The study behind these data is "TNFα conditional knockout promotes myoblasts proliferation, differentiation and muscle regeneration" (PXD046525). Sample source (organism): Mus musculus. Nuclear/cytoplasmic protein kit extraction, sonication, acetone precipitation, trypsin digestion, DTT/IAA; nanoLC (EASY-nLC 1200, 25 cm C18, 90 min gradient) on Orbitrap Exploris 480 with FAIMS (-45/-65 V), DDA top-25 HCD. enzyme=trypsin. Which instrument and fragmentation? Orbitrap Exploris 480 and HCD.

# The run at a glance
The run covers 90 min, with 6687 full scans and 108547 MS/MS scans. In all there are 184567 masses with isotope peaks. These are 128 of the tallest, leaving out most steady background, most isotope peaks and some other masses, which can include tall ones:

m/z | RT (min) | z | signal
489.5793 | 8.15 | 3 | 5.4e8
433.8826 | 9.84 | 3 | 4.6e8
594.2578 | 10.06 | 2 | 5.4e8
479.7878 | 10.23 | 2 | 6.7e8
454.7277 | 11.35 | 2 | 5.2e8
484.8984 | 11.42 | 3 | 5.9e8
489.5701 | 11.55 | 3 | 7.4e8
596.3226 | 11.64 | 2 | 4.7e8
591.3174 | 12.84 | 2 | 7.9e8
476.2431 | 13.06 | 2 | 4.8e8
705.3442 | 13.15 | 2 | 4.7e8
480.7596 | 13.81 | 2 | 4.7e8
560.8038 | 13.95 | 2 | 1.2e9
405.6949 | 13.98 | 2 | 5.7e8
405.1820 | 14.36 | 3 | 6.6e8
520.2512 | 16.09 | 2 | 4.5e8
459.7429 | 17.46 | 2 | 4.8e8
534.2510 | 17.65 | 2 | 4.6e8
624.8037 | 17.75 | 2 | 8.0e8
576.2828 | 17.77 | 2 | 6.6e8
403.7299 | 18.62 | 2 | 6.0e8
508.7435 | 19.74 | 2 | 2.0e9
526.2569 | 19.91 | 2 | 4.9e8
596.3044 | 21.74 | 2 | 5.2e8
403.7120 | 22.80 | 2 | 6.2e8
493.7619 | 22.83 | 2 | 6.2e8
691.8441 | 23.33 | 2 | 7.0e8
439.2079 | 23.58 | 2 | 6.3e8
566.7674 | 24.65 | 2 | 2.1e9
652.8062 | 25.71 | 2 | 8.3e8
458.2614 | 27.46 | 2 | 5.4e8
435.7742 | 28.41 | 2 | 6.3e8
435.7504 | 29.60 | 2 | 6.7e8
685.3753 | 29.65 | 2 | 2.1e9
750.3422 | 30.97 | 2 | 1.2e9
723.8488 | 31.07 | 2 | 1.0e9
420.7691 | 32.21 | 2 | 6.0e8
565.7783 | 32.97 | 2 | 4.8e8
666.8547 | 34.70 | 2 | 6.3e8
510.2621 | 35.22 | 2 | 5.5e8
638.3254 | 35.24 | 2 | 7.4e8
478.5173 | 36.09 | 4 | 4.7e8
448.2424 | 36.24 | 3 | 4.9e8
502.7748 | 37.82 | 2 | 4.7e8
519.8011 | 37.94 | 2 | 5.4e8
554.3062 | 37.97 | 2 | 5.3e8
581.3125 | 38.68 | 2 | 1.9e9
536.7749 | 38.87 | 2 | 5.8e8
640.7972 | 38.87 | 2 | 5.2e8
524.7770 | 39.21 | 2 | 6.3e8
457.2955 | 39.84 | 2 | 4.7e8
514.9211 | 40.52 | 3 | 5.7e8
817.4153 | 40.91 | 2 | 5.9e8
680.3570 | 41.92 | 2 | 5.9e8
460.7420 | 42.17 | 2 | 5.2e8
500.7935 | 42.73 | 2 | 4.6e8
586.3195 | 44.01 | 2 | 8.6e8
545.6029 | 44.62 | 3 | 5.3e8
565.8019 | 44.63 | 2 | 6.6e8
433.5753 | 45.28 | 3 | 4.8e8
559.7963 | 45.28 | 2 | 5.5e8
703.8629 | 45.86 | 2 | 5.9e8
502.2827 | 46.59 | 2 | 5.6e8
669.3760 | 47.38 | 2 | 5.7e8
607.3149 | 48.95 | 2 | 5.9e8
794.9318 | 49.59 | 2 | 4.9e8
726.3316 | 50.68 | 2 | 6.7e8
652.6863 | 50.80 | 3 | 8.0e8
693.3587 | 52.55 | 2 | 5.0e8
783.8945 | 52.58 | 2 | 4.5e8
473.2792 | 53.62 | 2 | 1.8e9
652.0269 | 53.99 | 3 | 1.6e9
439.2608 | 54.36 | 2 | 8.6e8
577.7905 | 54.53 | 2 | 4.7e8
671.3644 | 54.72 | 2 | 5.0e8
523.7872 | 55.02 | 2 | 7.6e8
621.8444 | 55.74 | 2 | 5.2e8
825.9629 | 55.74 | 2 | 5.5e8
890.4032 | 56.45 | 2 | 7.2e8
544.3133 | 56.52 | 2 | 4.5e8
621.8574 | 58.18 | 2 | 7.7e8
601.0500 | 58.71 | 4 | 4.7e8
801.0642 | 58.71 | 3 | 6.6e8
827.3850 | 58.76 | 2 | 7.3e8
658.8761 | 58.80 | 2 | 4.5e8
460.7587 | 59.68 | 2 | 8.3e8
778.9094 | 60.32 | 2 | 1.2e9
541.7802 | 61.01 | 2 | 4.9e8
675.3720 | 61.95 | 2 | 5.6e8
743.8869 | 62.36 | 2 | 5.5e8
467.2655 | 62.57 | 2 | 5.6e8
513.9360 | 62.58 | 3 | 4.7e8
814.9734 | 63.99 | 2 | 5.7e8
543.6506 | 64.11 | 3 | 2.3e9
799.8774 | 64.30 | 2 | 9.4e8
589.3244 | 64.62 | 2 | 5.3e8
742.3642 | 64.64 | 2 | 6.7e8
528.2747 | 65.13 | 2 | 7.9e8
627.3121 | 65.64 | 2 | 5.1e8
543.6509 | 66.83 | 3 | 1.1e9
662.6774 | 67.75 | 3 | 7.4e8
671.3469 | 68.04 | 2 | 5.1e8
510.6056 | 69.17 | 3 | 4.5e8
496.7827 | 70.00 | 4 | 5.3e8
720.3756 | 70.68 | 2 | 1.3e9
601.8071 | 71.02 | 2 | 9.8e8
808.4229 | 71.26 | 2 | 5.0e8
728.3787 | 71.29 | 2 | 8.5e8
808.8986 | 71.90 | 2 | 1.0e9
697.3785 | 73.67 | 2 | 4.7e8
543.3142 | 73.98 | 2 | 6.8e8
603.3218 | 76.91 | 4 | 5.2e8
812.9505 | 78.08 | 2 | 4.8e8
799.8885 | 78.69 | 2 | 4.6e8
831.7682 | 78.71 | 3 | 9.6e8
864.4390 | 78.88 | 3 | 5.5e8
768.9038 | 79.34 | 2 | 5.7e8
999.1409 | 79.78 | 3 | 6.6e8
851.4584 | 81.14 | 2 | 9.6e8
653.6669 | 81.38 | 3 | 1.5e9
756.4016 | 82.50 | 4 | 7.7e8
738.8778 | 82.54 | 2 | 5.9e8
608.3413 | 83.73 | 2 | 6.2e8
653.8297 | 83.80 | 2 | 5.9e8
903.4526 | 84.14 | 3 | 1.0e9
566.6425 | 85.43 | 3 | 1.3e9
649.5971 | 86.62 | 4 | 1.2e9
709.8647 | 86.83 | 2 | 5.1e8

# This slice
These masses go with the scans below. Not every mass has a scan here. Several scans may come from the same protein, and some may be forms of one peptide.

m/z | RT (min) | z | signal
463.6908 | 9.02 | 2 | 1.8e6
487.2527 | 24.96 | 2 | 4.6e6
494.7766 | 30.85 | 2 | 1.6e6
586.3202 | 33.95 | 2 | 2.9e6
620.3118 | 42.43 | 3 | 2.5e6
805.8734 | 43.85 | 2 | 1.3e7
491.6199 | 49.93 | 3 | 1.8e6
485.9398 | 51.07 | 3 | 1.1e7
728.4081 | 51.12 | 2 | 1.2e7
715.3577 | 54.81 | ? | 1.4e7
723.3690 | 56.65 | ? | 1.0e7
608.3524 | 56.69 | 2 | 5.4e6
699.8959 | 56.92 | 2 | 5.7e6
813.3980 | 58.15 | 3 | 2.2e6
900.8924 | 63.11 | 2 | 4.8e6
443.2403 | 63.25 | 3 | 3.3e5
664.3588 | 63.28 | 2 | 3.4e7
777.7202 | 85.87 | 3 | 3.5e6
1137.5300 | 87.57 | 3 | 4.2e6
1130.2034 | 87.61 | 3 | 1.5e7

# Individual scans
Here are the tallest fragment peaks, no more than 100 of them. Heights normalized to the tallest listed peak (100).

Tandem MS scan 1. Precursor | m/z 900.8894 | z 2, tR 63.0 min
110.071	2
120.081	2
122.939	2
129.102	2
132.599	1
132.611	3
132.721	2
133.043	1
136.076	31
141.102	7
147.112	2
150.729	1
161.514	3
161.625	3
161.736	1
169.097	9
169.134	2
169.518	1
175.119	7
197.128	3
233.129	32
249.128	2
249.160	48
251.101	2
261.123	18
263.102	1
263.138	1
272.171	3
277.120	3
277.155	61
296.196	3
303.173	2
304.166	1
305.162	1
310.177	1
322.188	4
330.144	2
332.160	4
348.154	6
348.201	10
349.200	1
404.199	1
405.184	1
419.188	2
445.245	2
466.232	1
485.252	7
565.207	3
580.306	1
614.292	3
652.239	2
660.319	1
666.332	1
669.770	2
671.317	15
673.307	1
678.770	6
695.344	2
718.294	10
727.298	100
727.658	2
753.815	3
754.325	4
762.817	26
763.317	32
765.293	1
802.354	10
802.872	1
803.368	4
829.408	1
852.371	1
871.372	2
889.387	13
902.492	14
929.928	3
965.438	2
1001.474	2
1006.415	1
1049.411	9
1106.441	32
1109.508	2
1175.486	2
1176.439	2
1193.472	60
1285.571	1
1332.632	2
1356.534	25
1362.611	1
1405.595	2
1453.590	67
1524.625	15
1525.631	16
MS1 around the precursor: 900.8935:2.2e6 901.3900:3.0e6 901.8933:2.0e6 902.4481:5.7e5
Fragment assignments: y1 +R at 175.12; y2 +F at 322.19; y3 +Y at 485.25; y4 +E at 614.29; y5 +G at 671.32; y6 +M at 802.35; y7 +S at 889.39; y8 +C[Carbamidomethyl] at 1049.41; y9 +G at 1106.44; y10 +S at 1193.47; y11 +Y at 1356.53; y11++ at 678.77; y12 +P at 1453.59; y12++ at 727.30; y13 +A at 1524.63; y13++ at 762.82; b2 +YL at 277.16; b4 +AP at 445.25; b6 +YS at 695.34; y2-NH3 at 305.16; y7-H2O at 871.37; y10-NH3 at 1176.44; y11-H2O++ at 669.77; y12-H2O++ at 718.29; y13-H2O++ at 753.82; a2 at 249.16; internal AP-CO at 141.10; internal AP at 169.10; internal PY-CO at 233.13; internal YS at 251.10; internal PY at 261.12; internal PYS-H2O at 330.14; internal APY at 332.16; internal PYS at 348.15; internal PYSGC[Carbamidomethyl] at 565.21; internal PYSGC[Carbamidomethyl]S at 652.24; immonium F at 120.08; immonium C(cam) at 133.04; immonium Y at 136.08; y13++ iso1 at 763.32; y13 iso1 at 1525.63
Candidate: YLAPYSGC[Carbamidomethyl]SMGEYFR
Conf.: 0.99
Source protein: ATP synthase F(1) complex subunit alpha, mitochondrial (Atp5f1a, Q03265)

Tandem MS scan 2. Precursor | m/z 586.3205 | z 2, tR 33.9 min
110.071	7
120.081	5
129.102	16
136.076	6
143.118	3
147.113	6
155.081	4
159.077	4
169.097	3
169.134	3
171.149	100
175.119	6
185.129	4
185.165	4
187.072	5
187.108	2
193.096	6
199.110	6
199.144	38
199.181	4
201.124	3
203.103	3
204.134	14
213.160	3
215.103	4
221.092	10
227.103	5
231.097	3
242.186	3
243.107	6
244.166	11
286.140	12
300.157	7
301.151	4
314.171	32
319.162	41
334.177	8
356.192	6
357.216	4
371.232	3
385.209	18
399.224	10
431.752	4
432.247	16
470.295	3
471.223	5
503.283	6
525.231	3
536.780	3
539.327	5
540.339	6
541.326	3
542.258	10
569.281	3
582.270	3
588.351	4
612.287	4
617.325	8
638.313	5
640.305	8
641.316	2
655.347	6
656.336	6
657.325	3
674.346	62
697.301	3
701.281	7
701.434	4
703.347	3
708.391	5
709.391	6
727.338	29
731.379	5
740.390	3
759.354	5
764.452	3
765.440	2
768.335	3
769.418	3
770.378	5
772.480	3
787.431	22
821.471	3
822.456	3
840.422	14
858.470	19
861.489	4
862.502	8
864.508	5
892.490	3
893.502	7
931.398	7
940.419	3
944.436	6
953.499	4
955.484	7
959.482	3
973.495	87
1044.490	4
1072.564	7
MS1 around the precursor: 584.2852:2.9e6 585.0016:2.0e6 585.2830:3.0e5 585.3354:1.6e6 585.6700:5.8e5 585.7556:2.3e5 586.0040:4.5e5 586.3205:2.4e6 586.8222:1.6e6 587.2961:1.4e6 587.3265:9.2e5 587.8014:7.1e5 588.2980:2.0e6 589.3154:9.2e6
Fragment assignments: y1 +K at 147.11; y2 +G at 204.13; y3 +D at 319.16; y4 +I at 432.25; y5 +A at 503.28; y6 +N at 617.33; y7 +G at 674.35; y8 +L at 787.43; y9 +A at 858.47; y10 +D at 973.50; y11 +V at 1072.56; y11++ at 536.78; b2 +VV at 199.14; b3 +D at 314.17; b4 +A at 385.21; b8 at 740.39; y1-H2O at 129.10; y2-NH3 at 187.11; y3-H2O at 301.15; y7-H2O at 656.34; y7-NH3 at 657.33; y8-H2O at 769.42; y10-H2O at 955.48; a2 at 171.15; a4 at 357.22; internal DA-CO at 159.08; internal AL at 185.13; internal DA at 187.07; internal VD at 215.10; internal GNA at 243.11; internal VDA at 286.14; internal DAL at 300.16; internal ALGN at 356.19; internal VDAL at 399.22
Candidate: VVDALGNAIDGK
Conf.: 0.99
Source protein: ATP synthase F(1) complex subunit alpha, mitochondrial (Atp5f1a, Q03265)

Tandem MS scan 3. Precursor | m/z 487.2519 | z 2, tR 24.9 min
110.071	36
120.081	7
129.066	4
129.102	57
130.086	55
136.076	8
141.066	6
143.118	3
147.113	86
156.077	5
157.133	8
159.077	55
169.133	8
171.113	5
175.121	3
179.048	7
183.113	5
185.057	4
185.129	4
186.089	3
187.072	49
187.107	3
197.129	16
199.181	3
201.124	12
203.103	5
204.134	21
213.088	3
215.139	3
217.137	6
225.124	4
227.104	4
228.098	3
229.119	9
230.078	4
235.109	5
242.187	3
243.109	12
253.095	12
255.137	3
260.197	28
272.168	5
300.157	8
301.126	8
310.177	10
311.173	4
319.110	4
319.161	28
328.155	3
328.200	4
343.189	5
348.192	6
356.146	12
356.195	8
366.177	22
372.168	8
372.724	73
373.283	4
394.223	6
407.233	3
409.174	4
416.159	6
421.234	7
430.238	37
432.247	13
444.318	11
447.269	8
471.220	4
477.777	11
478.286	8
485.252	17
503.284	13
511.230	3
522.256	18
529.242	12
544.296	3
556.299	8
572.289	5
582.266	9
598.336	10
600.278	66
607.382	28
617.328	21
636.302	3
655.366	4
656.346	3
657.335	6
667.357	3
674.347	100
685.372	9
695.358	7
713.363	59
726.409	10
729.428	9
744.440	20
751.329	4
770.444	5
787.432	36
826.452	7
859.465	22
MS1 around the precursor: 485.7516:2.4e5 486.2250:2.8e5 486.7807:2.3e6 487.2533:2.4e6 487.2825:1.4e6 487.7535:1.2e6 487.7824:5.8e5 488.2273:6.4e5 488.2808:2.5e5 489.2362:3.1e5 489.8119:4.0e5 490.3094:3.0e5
Compared with scan 2, the neutral mass is about 198.14 Da lighter. The peaks in common include that scan's y1, y2, y3, y4, y5, y6, y7 and y8. Shifted by that mass: scan 2's b4 to 187.07 (b2 here).
Fragment assignments: y1 +K at 147.11; y2 +G at 204.13; y3 +D at 319.16; y4 +I at 432.25; y5 +A at 503.28; y6 +N at 617.33; y7 +G at 674.35; y8 +L at 787.43; y8++ at 394.22; b2 +DA at 187.07; b3 +L at 300.16; b5 +GN at 471.22; y1-H2O at 129.10; y1-NH3 at 130.09; y2-NH3 at 187.11; a2 at 159.08; internal GNA at 243.11; internal ALGN at 356.20
Candidate: DALGNAIDGK
Conf.: 0.99
Source protein: ATP synthase F(1) complex subunit alpha, mitochondrial (Atp5f1a, Q03265)

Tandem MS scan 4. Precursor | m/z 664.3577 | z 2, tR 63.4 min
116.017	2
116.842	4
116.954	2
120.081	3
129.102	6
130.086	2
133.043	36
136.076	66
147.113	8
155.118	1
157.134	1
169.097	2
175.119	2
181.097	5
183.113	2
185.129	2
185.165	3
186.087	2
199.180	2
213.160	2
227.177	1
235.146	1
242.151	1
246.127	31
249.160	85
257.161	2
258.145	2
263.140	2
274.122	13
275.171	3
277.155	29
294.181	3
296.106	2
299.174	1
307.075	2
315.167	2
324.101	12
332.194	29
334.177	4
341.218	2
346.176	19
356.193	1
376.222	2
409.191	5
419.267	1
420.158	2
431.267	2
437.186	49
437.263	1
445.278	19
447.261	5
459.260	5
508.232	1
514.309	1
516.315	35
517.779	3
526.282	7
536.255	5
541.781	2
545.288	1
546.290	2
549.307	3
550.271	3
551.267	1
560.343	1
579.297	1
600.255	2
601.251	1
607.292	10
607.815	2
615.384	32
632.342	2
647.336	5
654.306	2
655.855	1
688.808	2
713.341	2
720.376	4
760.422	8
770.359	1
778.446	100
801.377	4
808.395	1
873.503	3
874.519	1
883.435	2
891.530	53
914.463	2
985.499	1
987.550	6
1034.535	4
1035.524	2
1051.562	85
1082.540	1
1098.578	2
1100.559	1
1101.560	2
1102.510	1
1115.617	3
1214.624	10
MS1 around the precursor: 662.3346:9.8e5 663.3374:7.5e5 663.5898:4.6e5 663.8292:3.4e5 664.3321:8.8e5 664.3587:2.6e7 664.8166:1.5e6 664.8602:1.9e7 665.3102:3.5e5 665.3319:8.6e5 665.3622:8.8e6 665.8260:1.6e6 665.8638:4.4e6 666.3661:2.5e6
Fragment assignments: y1 +K at 147.11; y2 +Q at 275.17; y3 +G at 332.19; y4 +I at 445.28; y5 +A at 516.32; y6 +V at 615.38; y7 +Y at 778.45; y8 +I at 891.53; y9 +C[Carbamidomethyl] at 1051.56; y9++ at 526.28; y10 +Y at 1214.62; y10++ at 607.82; b2 +LY at 277.16; b3 +C[Carbamidomethyl] at 437.19; b4 +I at 550.27; b7 +YVA at 883.44; y1-H2O at 129.10; y1-NH3 at 130.09; y2-H2O at 257.16; y2-NH3 at 258.15; y3-NH3 at 315.17; y9-NH3 at 1034.54; a2 at 249.16; a3 at 409.19; internal AI-CO at 157.13; internal AI at 185.13; internal GQ at 186.09; internal YV-CO at 235.15; internal AIG at 242.15; internal C[Carbamidomethyl]I-CO at 246.13; internal YV at 263.14; internal C[Carbamidomethyl]I at 274.12; internal YC[Carbamidomethyl]-CO at 296.11; internal IGQ at 299.17; internal YC[Carbamidomethyl] at 324.10; internal YVA at 334.18; internal VAIG at 341.22; internal IYV at 376.22; internal IYVA at 447.26; internal C[Carbamidomethyl]IYV at 536.26; immonium C(cam) at 133.04; immonium Y at 136.08
Candidate: LYC[Carbamidomethyl]IYVAIGQK
Conf.: 0.99
Source protein: ATP synthase F(1) complex subunit alpha, mitochondrial (Atp5f1a, Q03265)

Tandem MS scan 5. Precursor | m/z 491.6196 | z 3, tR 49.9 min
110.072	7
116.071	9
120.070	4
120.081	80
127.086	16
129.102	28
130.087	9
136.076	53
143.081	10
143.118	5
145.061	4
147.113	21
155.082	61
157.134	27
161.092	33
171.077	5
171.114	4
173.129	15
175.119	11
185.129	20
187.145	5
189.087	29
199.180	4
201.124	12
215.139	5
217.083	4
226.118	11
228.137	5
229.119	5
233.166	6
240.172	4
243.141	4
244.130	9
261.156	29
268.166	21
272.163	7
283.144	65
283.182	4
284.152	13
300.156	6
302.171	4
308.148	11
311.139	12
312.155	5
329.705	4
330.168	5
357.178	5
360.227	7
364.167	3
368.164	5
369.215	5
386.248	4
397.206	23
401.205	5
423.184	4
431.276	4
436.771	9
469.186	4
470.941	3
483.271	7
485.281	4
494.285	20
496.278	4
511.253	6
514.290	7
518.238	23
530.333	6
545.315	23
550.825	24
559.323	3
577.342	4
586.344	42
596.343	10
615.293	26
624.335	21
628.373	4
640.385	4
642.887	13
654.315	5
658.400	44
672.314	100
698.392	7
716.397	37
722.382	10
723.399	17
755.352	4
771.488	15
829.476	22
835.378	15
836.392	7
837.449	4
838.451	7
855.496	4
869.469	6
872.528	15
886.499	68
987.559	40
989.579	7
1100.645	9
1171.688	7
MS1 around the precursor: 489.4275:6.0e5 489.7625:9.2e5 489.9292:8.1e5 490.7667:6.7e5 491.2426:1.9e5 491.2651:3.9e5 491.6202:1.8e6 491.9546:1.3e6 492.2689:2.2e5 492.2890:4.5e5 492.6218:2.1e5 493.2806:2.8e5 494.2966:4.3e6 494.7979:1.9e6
Fragment assignments: y1 +R at 175.12; y3 +QK at 431.28; y4 +N at 545.32; y5 +I at 658.40; y5++ at 329.71; y6 +I at 771.49; y6++ at 386.25; y7 +T at 872.53; y7++ at 436.77; y8 +D at 987.56; y8++ at 494.29; y9 +I at 1100.65; y9++ at 550.83; y10 +A at 1171.69; y10++ at 586.34; y11++ +I at 642.89; b2 +TS at 189.09; b3 +I at 302.17; y7-NH3 at 855.50; y8-H2O++ at 485.28; y10-H2O++ at 577.34; b2-H2O at 171.08; a2 at 161.09; internal SIA at 272.16; internal AID at 300.16; internal IDT-H2O at 312.16; internal IDT at 330.17; internal AIDT at 401.21
Candidate: TSIAIDTIINQKR
Conf.: 0.99
Source protein: ATP synthase F(1) complex subunit alpha, mitochondrial (Atp5f1a, Q03265)

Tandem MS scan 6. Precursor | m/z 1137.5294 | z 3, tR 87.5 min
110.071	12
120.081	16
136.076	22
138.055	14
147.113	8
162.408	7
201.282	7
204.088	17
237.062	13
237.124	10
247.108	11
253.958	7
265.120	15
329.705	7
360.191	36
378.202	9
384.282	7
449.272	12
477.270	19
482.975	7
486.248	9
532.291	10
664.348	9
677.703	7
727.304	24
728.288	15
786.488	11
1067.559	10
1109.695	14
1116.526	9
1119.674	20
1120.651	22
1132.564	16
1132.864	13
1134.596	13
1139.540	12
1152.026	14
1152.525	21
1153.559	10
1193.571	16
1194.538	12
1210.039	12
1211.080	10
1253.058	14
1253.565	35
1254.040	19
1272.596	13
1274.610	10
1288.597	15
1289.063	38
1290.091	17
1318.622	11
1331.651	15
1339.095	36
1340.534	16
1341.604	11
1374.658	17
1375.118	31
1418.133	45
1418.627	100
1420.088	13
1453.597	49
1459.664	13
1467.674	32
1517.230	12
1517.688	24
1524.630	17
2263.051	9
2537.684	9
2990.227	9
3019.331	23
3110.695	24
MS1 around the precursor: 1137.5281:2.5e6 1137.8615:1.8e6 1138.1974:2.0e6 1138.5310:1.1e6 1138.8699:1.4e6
Fragment assignments: y12 at 1453.60; y12++ at 727.30; y13 +A at 1524.63; y22++ at 1253.06; y24++ +TA at 1339.10; y26++ +SA at 1418.13; y27++ +V at 1467.67; b2 +YT at 265.12; b3 +I at 378.20; b4 +V at 477.27; b13 at 1272.60; y20-H2O at 2263.05; b2-H2O at 247.11; b3-H2O at 360.19; a2 at 237.12; immonium F at 120.08; immonium Y at 136.08; y22++ iso1 at 1253.57; y26++ iso1 at 1418.63
Candidate: YTIVVSATASDAAPLQYLAPYSGC[Carbamidomethyl]SMGEYFR plus a sodium ion in place of a proton (+21.982 Da), site not determined
Conf.: 0.40
Source protein: ATP synthase F(1) complex subunit alpha, mitochondrial (Atp5f1a, Q03265), if the peptide is right

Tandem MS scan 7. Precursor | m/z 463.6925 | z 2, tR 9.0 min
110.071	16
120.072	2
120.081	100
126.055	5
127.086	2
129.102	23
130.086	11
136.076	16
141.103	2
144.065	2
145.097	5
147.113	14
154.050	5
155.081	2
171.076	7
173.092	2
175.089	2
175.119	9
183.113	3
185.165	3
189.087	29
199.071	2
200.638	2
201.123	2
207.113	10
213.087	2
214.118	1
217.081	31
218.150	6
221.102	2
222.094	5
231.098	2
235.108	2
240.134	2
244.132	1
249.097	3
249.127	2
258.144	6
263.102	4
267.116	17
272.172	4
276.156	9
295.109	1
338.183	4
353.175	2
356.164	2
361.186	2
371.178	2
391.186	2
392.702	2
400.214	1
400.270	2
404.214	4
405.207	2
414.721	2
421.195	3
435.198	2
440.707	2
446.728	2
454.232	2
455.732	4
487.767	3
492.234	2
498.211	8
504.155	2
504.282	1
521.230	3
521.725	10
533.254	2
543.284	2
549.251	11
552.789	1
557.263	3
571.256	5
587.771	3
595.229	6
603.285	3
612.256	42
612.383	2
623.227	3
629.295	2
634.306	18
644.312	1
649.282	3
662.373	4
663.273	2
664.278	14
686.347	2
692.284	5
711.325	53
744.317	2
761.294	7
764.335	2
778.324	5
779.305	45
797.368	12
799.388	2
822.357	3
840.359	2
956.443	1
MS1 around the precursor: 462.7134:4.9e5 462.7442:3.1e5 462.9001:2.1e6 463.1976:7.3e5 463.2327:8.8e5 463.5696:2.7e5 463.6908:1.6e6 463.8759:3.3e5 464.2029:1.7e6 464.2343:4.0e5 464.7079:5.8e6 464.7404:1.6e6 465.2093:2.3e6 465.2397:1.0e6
Fragment assignments: y1 +K at 147.11; y2 +E at 276.16; y3 +D at 391.19; y4 +T at 492.23; y5 +G at 549.25; y6 +D at 664.28; y7 +N[Deamidated] at 779.31; b2 +FN[Deamidated] at 263.10; y1-H2O at 129.10; y1-NH3 at 130.09; y2-H2O at 258.14; y7-H2O at 761.29; a2 at 235.11; immonium F at 120.08
Candidate: FN[Deamidated]DGTDEK
Conf.: 0.99
Source protein: ATP synthase F(1) complex subunit alpha, mitochondrial (Atp5f1a, Q03265)

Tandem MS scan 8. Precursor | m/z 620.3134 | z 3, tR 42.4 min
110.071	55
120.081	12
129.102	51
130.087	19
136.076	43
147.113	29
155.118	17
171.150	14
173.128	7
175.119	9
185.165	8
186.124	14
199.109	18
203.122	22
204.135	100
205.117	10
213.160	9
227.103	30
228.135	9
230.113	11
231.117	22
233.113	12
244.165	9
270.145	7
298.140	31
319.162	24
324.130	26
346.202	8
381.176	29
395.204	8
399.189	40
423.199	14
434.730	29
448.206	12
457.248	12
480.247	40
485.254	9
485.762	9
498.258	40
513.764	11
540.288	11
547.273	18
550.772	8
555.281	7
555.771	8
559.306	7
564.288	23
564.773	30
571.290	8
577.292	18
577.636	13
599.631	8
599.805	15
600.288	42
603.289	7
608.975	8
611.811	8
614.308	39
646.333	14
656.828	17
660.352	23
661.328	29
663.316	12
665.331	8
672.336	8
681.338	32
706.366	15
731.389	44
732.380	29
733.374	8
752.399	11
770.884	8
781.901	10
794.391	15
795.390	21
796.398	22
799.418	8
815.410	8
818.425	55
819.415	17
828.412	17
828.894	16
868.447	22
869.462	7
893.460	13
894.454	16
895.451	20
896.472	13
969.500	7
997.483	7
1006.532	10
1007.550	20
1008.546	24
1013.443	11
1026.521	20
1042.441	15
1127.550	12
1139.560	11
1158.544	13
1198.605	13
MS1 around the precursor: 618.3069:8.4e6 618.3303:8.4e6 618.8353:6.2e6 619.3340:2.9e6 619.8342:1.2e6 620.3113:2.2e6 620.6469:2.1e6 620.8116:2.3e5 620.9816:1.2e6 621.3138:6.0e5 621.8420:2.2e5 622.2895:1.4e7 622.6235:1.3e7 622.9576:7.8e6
Fragment assignments: no ion series assigned
Candidate: no reliable match

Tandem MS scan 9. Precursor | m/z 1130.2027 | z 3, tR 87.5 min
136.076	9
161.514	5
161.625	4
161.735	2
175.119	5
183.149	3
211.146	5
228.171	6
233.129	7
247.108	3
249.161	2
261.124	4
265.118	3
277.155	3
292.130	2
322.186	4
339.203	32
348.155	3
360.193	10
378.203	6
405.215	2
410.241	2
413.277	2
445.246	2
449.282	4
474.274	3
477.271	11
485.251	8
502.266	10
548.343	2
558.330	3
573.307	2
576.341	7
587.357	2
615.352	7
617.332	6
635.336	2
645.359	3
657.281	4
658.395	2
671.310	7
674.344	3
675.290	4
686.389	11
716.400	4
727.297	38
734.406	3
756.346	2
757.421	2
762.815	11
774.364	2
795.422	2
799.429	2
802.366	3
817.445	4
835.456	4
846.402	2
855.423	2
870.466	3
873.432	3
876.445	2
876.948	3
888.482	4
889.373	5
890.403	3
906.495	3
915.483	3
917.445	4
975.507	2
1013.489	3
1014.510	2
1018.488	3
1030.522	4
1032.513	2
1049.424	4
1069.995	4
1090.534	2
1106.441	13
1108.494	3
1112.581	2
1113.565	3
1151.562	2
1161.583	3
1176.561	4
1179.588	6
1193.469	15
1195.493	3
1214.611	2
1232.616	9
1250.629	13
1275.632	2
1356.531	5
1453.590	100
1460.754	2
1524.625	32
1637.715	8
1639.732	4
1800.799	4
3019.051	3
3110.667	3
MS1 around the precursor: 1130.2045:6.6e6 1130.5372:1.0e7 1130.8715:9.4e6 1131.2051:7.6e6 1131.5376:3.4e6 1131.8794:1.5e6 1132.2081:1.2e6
Compared with scan 1, the neutral mass is about 1587.82 Da heavier. The peaks in common include scan 1's y8, y9, y10, y11, y12, y12++, y13 and y13++.
Fragment assignments: y1 +R at 175.12; y2 +F at 322.19; y3 +Y at 485.25; y5 +GE at 671.31; y6 +M at 802.37; y8 +C[Carbamidomethyl]S at 1049.42; y9 +G at 1106.44; y10 +S at 1193.47; y11 +Y at 1356.53; y12 +P at 1453.59; y12++ at 727.30; y13 +A at 1524.63; y13++ at 762.82; y14 +L at 1637.72; y18++ at 1070.00; b2 +YT at 265.12; b3 +I at 378.20; b4 +V at 477.27; b5 +V at 576.34; b7 +SA at 734.41; b8 +T at 835.46; b9 +A at 906.50; b12 +SDA at 1179.59; b13 +A at 1250.63; b15 +PL at 1460.75; b2-H2O at 247.11; b3-H2O at 360.19; b5-H2O at 558.33; b6-H2O at 645.36; b7-H2O at 716.40; b8-H2O at 817.45; b9-H2O at 888.48; b10-H2O at 975.51; b11-H2O at 1090.53; b12-H2O at 1161.58; b13-H2O at 1232.62; a5 at 548.34; internal PL-CO at 183.15; internal PL at 211.15; internal PY-CO at 233.13; internal YL-CO at 249.16; internal PY at 261.12; internal YL at 277.16; internal QY at 292.13; internal PLQ at 339.20; internal PYS at 348.16; internal LQY at 405.22; internal APLQ at 410.24; internal TIVV at 413.28; internal YLAP at 445.25; internal PLQY at 502.27; internal PLQYL at 615.35; internal PLQYLA at 686.39; immonium Y at 136.08
Candidate: YTIVVSATASDAAPLQYLAPYSGC[Carbamidomethyl]SMGEYFR
Conf.: 0.99
Source protein: ATP synthase F(1) complex subunit alpha, mitochondrial (Atp5f1a, Q03265)

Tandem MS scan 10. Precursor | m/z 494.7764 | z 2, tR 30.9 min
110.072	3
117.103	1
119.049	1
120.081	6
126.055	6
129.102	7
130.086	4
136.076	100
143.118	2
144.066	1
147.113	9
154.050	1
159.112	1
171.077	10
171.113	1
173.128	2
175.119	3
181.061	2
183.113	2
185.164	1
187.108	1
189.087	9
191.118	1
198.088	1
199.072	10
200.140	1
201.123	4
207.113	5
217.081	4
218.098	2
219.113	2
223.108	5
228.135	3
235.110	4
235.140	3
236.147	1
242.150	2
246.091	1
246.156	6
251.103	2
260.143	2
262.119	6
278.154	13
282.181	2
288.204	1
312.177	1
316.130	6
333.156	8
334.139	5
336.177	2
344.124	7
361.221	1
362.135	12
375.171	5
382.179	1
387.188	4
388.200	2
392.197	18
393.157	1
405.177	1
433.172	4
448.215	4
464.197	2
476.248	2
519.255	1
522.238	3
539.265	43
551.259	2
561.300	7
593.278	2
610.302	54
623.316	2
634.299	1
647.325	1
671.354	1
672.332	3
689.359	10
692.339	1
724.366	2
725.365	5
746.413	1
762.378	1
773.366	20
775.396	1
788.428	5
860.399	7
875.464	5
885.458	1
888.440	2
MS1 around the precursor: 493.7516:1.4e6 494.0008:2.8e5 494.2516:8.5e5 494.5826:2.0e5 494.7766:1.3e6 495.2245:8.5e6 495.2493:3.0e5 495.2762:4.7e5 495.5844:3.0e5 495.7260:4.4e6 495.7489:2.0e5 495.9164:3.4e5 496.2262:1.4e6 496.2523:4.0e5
Fragment assignments: y1 +R at 175.12; y2 +A at 246.16; y4 +SD at 448.22; y5 +L at 561.30; y6 +Q at 689.36; y7 +V at 788.43; y8 +S at 875.46; b2 +LS at 201.12; y6-H2O at 671.35; y6-NH3 at 672.33; y6-H2O++ at 336.18; b2-H2O at 183.11; b3-H2O at 282.18; a2 at 173.13
Candidate: LSVQLSDAR
Conf.: 0.90
Source protein: CUE domain-containing protein 2 (Cuedc2, Q9CXX9)

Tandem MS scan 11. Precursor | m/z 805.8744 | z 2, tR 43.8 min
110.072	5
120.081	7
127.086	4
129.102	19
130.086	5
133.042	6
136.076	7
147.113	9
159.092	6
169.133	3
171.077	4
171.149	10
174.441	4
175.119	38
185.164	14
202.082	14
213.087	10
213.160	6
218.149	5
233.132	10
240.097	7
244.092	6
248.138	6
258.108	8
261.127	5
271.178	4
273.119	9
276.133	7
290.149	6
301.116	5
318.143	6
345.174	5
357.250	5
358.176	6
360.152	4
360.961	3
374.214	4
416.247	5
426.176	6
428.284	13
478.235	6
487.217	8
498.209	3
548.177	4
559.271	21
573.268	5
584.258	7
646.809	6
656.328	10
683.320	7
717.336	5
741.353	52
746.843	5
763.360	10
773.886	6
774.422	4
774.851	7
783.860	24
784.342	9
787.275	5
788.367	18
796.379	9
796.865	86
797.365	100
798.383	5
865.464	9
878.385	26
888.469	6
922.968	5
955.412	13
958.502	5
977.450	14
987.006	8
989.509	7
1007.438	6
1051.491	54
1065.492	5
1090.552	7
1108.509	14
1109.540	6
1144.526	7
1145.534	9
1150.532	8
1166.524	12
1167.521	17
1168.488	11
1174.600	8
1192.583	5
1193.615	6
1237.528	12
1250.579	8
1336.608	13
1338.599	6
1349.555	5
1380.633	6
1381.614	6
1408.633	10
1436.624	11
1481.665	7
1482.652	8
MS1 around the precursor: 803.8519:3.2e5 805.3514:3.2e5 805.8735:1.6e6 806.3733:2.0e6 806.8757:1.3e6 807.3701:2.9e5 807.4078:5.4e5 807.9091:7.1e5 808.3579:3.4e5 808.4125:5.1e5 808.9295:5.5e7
Fragment assignments: y1 +R at 175.12; y3 +C[Carbamidomethyl]Y at 498.21; y8 at 1051.49; y9 +D at 1166.52; y11 +DV at 1380.63; y12 +T at 1481.67; b3 +KTD at 345.17; b5 +VD at 559.27; b6 +P at 656.33; p-H2O++ at 796.38; p-NH3++ at 796.87; immonium C(cam) at 133.04; immonium Y at 136.08; p-NH3++ iso1 at 797.37; y9 iso1 at 1167.52
Candidate: KTDVDPLDEVC[Carbamidomethyl]YR picked at isotope +1
Conf.: 0.90
Source protein: DENN domain-containing protein 4C (Dennd4c, A6H8H2)

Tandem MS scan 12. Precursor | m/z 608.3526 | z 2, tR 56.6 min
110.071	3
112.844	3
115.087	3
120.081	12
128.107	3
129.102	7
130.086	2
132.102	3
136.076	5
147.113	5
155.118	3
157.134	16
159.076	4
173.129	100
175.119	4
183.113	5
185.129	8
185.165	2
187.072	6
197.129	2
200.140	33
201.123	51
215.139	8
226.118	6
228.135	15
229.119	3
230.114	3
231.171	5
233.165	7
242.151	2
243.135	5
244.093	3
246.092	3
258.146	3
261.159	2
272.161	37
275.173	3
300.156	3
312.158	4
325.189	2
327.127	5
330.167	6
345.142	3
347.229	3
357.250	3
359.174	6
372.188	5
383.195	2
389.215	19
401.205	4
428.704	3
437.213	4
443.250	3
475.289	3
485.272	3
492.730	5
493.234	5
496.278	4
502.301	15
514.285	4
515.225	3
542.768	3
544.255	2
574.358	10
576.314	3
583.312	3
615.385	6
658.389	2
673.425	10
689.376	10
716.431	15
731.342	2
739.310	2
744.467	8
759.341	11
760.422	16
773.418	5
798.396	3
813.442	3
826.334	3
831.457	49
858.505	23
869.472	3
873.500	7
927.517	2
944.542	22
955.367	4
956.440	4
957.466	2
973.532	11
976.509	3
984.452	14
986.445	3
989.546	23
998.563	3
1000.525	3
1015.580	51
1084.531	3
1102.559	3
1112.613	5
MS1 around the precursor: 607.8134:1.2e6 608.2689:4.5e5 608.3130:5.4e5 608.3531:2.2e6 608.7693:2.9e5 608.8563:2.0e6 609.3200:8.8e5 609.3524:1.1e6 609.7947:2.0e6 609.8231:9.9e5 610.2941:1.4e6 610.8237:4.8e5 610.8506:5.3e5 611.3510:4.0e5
Fragment assignments: y1 +K at 147.11; y2 +Q at 275.17; y3 +N at 389.22; y4 +I at 502.30; y5 +I at 615.39; y6 +T at 716.43; y7 +D at 831.46; y8 +I at 944.54; y9 +A at 1015.58; b2 +SI at 201.12; b3 +A at 272.16; y1-H2O at 129.10; y1-NH3 at 130.09; y2-NH3 at 258.15; y3-NH3 at 372.19; y4-NH3 at 485.27; y7-H2O at 813.44; y8-NH3 at 927.52; b2-H2O at 183.11; b6-H2O at 583.31; a2 at 173.13; internal IA-CO at 157.13; internal IA at 185.13; internal TI-H2O at 197.13; internal IN-CO at 200.14; internal TI at 215.14; internal IN at 228.14; internal ID at 229.12; internal AID at 300.16; internal IDT-H2O at 312.16; internal IDT at 330.17; internal AIDT at 401.21; internal IDTI at 443.25
Candidate: SIAIDTIINQK
Conf.: 0.99
Source protein: ATP synthase F(1) complex subunit alpha, mitochondrial (Atp5f1a, Q03265)

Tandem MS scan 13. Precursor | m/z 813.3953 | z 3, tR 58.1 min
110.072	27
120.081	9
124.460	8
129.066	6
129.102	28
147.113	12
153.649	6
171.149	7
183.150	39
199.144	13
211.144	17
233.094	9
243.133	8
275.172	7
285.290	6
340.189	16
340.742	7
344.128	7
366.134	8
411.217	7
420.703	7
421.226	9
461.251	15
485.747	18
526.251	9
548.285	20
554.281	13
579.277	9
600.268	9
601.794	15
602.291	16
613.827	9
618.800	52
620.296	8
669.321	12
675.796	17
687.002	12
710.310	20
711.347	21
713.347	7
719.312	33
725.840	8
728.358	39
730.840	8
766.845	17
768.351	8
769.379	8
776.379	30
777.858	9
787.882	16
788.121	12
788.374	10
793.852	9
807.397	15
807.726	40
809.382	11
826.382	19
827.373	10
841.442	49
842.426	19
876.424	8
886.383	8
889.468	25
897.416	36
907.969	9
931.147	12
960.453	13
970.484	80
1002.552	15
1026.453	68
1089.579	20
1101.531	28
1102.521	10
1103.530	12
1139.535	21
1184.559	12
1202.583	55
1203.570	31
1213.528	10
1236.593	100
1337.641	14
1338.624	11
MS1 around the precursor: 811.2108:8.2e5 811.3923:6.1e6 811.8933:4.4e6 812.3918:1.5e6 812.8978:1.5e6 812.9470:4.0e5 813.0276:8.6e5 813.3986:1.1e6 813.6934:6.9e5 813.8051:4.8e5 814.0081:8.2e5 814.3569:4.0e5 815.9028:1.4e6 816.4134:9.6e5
Fragment assignments: y1 +K at 147.11; y2 +Q at 275.17; y3 +W at 461.25; y4 +S at 548.29; y5 +Y at 711.35; y6 +D at 826.38; y7 +A at 897.42; y8 +E at 1026.45; y9 +I at 1139.54; y10 +P at 1236.59; y10++ at 618.80; y11 +T at 1337.64; y11++ at 669.32; b7 at 728.36; b8 +I at 841.44; b8++ at 421.23; b9 +E at 970.48; b9++ at 485.75; b10 +M at 1101.53; b11 +T at 1202.58; b11++ at 601.79; y1-H2O at 129.10; y12-H2O++ at 725.84; b11-H2O at 1184.56; p-H2O+++ at 807.40; p-NH3+++ at 807.73; internal PI-CO at 183.15; internal PI at 211.14; internal MT at 233.09; internal IE at 243.13; internal PIE at 340.19; internal PIEAD at 526.25; internal PQESSA at 600.27; b11++ iso1 at 602.29
Candidate: KPQESSAIEMTPIEADYSWQK
Conf.: 0.90
Source protein: DENN domain-containing protein 4C (Dennd4c, A6H8H2)

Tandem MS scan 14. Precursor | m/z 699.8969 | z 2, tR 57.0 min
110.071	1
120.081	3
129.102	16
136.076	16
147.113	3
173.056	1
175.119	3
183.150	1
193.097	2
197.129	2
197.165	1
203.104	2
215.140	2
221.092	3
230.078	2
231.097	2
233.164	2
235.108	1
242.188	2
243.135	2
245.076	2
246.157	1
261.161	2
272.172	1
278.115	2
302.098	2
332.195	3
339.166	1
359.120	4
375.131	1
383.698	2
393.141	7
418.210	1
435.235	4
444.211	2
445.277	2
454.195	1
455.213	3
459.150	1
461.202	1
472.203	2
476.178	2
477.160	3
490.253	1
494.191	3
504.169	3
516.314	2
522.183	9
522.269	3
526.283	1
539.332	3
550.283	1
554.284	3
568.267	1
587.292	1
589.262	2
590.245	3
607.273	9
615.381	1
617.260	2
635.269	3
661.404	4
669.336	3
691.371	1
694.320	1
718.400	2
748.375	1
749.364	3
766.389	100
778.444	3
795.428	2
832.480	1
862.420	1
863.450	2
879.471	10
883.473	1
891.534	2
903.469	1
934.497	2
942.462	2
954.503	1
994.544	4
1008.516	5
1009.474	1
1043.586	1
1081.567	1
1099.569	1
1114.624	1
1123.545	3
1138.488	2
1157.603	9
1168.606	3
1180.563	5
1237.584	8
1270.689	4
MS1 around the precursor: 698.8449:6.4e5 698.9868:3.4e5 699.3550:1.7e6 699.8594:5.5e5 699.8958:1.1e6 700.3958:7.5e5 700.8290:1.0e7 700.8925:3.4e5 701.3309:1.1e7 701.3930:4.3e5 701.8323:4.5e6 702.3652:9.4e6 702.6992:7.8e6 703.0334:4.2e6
Relative to scan 4, the neutral mass is about 71.08 Da heavier. Recurring here: that scan's y1, y3, y4, y5, y6, y7 and y8. Moved by the same mass: scan 4's b7 to 954.50 (b8 here).
Fragment assignments: y1 +K at 147.11; y3 +GQ at 332.20; y4 +I at 445.28; y5 +A at 516.31; y6 +V at 615.38; y7 +Y at 778.44; y8 +I at 891.53; y9 +C at 994.54; y10 +Y at 1157.60; y11 +L at 1270.69; b2 +KL at 242.19; b7 at 883.47; b8 +A at 954.50; y1-H2O at 129.10; b4-H2O at 490.25; b6-H2O at 766.39; b6-H2O++ at 383.70; p-NH3++ at 691.37; immonium Y at 136.08
Candidate: KLYCIYVAIGQK
Conf.: 0.99
Source protein: ATP synthase F(1) complex subunit alpha, mitochondrial (Atp5f1a, Q03265)

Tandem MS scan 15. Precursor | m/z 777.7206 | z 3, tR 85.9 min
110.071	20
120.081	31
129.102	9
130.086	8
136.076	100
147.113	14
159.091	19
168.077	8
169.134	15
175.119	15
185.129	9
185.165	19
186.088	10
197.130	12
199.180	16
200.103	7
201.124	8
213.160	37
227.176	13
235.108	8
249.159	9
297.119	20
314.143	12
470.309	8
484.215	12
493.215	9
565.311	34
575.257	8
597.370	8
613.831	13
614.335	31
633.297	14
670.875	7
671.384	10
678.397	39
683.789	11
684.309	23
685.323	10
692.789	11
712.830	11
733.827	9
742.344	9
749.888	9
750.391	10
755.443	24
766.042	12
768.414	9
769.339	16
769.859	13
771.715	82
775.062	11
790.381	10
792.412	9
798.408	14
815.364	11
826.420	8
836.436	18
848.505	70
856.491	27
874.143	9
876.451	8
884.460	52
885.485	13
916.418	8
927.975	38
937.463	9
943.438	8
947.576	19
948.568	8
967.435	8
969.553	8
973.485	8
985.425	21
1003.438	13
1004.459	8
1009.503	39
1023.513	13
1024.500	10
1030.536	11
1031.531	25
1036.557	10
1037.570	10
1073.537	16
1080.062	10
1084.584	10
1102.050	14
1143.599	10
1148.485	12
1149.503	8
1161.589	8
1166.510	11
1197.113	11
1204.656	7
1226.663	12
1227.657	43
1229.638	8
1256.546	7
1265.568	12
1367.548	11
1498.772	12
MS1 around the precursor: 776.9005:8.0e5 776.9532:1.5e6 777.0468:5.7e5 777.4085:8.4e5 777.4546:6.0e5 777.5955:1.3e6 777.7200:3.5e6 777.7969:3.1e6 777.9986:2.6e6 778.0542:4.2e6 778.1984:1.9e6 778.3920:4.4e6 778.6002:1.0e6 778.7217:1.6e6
Fragment assignments: y1 +R at 175.12; y5 at 565.31; y6 +I at 678.40; y8 +AV at 848.51; y9 +V at 947.58; y11 +E[Cation:Na]Q at 1226.66; y11++ at 613.83; y16++ at 884.46; y17++ +S at 927.98; y18++ +Y at 1009.50; y19++ +Q at 1073.54; y20++ +G at 1102.05; b2 +QG at 186.09; b3 +Q at 314.14; b2-H2O at 168.08; b3-NH3 at 297.12; b12-NH3 at 1367.55; p-H2O+++ at 771.72; immonium Y at 136.08
Candidate: QGQYSPMAIEEQVAVIYAGVR and a sodium ion in place of a proton (+21.982 Da), position not fixed by the fragments
Conf.: 0.90
Source protein: ATP synthase F(1) complex subunit alpha, mitochondrial (Atp5f1a, Q03265)

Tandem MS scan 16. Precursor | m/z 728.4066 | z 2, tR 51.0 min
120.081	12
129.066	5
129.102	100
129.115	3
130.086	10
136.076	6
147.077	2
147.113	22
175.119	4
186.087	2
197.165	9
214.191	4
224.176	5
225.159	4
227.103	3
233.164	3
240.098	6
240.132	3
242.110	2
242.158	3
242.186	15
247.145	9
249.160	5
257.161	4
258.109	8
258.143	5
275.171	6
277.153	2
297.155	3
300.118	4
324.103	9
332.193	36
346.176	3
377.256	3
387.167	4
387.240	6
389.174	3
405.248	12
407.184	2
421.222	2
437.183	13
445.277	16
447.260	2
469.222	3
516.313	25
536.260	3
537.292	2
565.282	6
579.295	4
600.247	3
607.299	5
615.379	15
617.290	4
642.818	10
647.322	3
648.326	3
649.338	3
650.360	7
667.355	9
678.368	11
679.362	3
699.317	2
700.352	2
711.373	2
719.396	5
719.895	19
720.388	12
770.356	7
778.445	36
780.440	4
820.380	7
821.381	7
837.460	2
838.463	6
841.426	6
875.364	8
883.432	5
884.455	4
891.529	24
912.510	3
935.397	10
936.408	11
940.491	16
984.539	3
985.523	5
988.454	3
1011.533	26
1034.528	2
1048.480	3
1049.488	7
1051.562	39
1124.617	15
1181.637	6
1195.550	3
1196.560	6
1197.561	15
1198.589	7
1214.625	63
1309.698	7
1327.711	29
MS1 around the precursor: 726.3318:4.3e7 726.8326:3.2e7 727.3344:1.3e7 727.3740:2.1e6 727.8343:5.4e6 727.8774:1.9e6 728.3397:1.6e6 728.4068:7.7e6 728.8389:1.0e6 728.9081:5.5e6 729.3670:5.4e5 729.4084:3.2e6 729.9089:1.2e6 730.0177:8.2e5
Against scan 14, the neutral mass is about 57.02 Da heavier. The peaks in common include that scan's b2, y1, y3, y4, y5, y6, y7 and y8. Shifted by that mass: scan 14's b7 to 940.49, b8 to 1011.53, y9 to 1051.56, y10 to 1214.63, y11 to 1327.71.
Fragment assignments: y1 +K at 147.11; y2 +Q at 275.17; y3 +G at 332.19; y4 +I at 445.28; y5 +A at 516.31; y6 +V at 615.38; y7 +Y at 778.45; y8 +I at 891.53; y9 +C[Carbamidomethyl] at 1051.56; y10 +Y at 1214.63; y11 +L at 1327.71; b2 +KL at 242.19; b3 +Y at 405.25; b4 +C[Carbamidomethyl] at 565.28; b5 +I at 678.37; b6 +Y at 841.43; b6++ at 421.22; b7 +V at 940.49; b8 +A at 1011.53; b9 +I at 1124.62; b10 +G at 1181.64; b11 +Q at 1309.70; y1-H2O at 129.10; y1-NH3 at 130.09; y2-H2O at 257.16; y2-NH3 at 258.14; y9-NH3 at 1034.53; b2-H2O at 224.18; b2-NH3 at 225.16; b3-H2O at 387.24; a2 at 214.19; a3 at 377.26; p-H2O++ at 719.40; p-NH3++ at 719.90; internal GQ at 186.09; internal LY-CO at 249.16; internal LY at 277.15; internal YC[Carbamidomethyl] at 324.10; internal LYC[Carbamidomethyl] at 437.18; internal IYVA at 447.26; internal YC[Carbamidomethyl]IY at 600.25; immonium Y at 136.08
Candidate: KLYC[Carbamidomethyl]IYVAIGQK
Conf.: 0.99
Source protein: ATP synthase F(1) complex subunit alpha, mitochondrial (Atp5f1a, Q03265)

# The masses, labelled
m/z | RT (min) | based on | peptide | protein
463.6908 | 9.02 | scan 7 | FN[Deamidated]DGTDEK | Atp5f1a
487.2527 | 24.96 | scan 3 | DALGNAIDGK | Atp5f1a
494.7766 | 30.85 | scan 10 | LSVQLSDAR | Cuedc2
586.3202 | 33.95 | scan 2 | VVDALGNAIDGK | Atp5f1a
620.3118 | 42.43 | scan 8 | unlabelled | -
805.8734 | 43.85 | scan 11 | KTDVDPLDEVC[Carbamidomethyl]YR picked at isotope +1 | Dennd4c
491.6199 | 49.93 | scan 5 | TSIAIDTIINQKR | Atp5f1a
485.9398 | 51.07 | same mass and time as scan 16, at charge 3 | KLYC[Carbamidomethyl]IYVAIGQK | Atp5f1a
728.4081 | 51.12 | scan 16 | KLYC[Carbamidomethyl]IYVAIGQK | Atp5f1a
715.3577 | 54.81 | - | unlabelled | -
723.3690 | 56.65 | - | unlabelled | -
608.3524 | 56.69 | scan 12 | SIAIDTIINQK | Atp5f1a
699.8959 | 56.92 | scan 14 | KLYCIYVAIGQK | Atp5f1a
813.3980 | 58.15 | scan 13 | KPQESSAIEMTPIEADYSWQK | Dennd4c
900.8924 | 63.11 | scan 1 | YLAPYSGC[Carbamidomethyl]SMGEYFR | Atp5f1a
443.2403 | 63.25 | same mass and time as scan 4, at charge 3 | LYC[Carbamidomethyl]IYVAIGQK | Atp5f1a
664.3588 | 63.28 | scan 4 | LYC[Carbamidomethyl]IYVAIGQK | Atp5f1a
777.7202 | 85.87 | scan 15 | QGQYSPMAIEEQVAVIYAGVR with a sodium ion in place of a proton (+21.982 Da) (unlocalised) | Atp5f1a
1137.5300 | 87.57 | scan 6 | YTIVVSATASDAAPLQYLAPYSGC[Carbamidomethyl]SMGEYFR, carrying a sodium ion in place of a proton (+21.982 Da) at an undetermined site (only a guess) | Atp5f1a, if the peptide is right
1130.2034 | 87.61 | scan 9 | YTIVVSATASDAAPLQYLAPYSGC[Carbamidomethyl]SMGEYFR | Atp5f1a

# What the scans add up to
- Scans 1, 2, 3, 4, 5, 7, 9, 12, 14, 15 and 16: 10 peptides of ATP synthase F(1) complex subunit alpha, mitochondrial (Atp5f1a, Q03265). These scans cover residues 150-161, 219-239, 241-252, 271-301 and 473-493 of its 553 residues. Scan 6 may belong here too.
- Scans 11 and 13: 2 peptides of DENN domain-containing protein 4C (Dennd4c, A6H8H2). These scans cover residues 532-552 and 811-823 of its 1906 residues.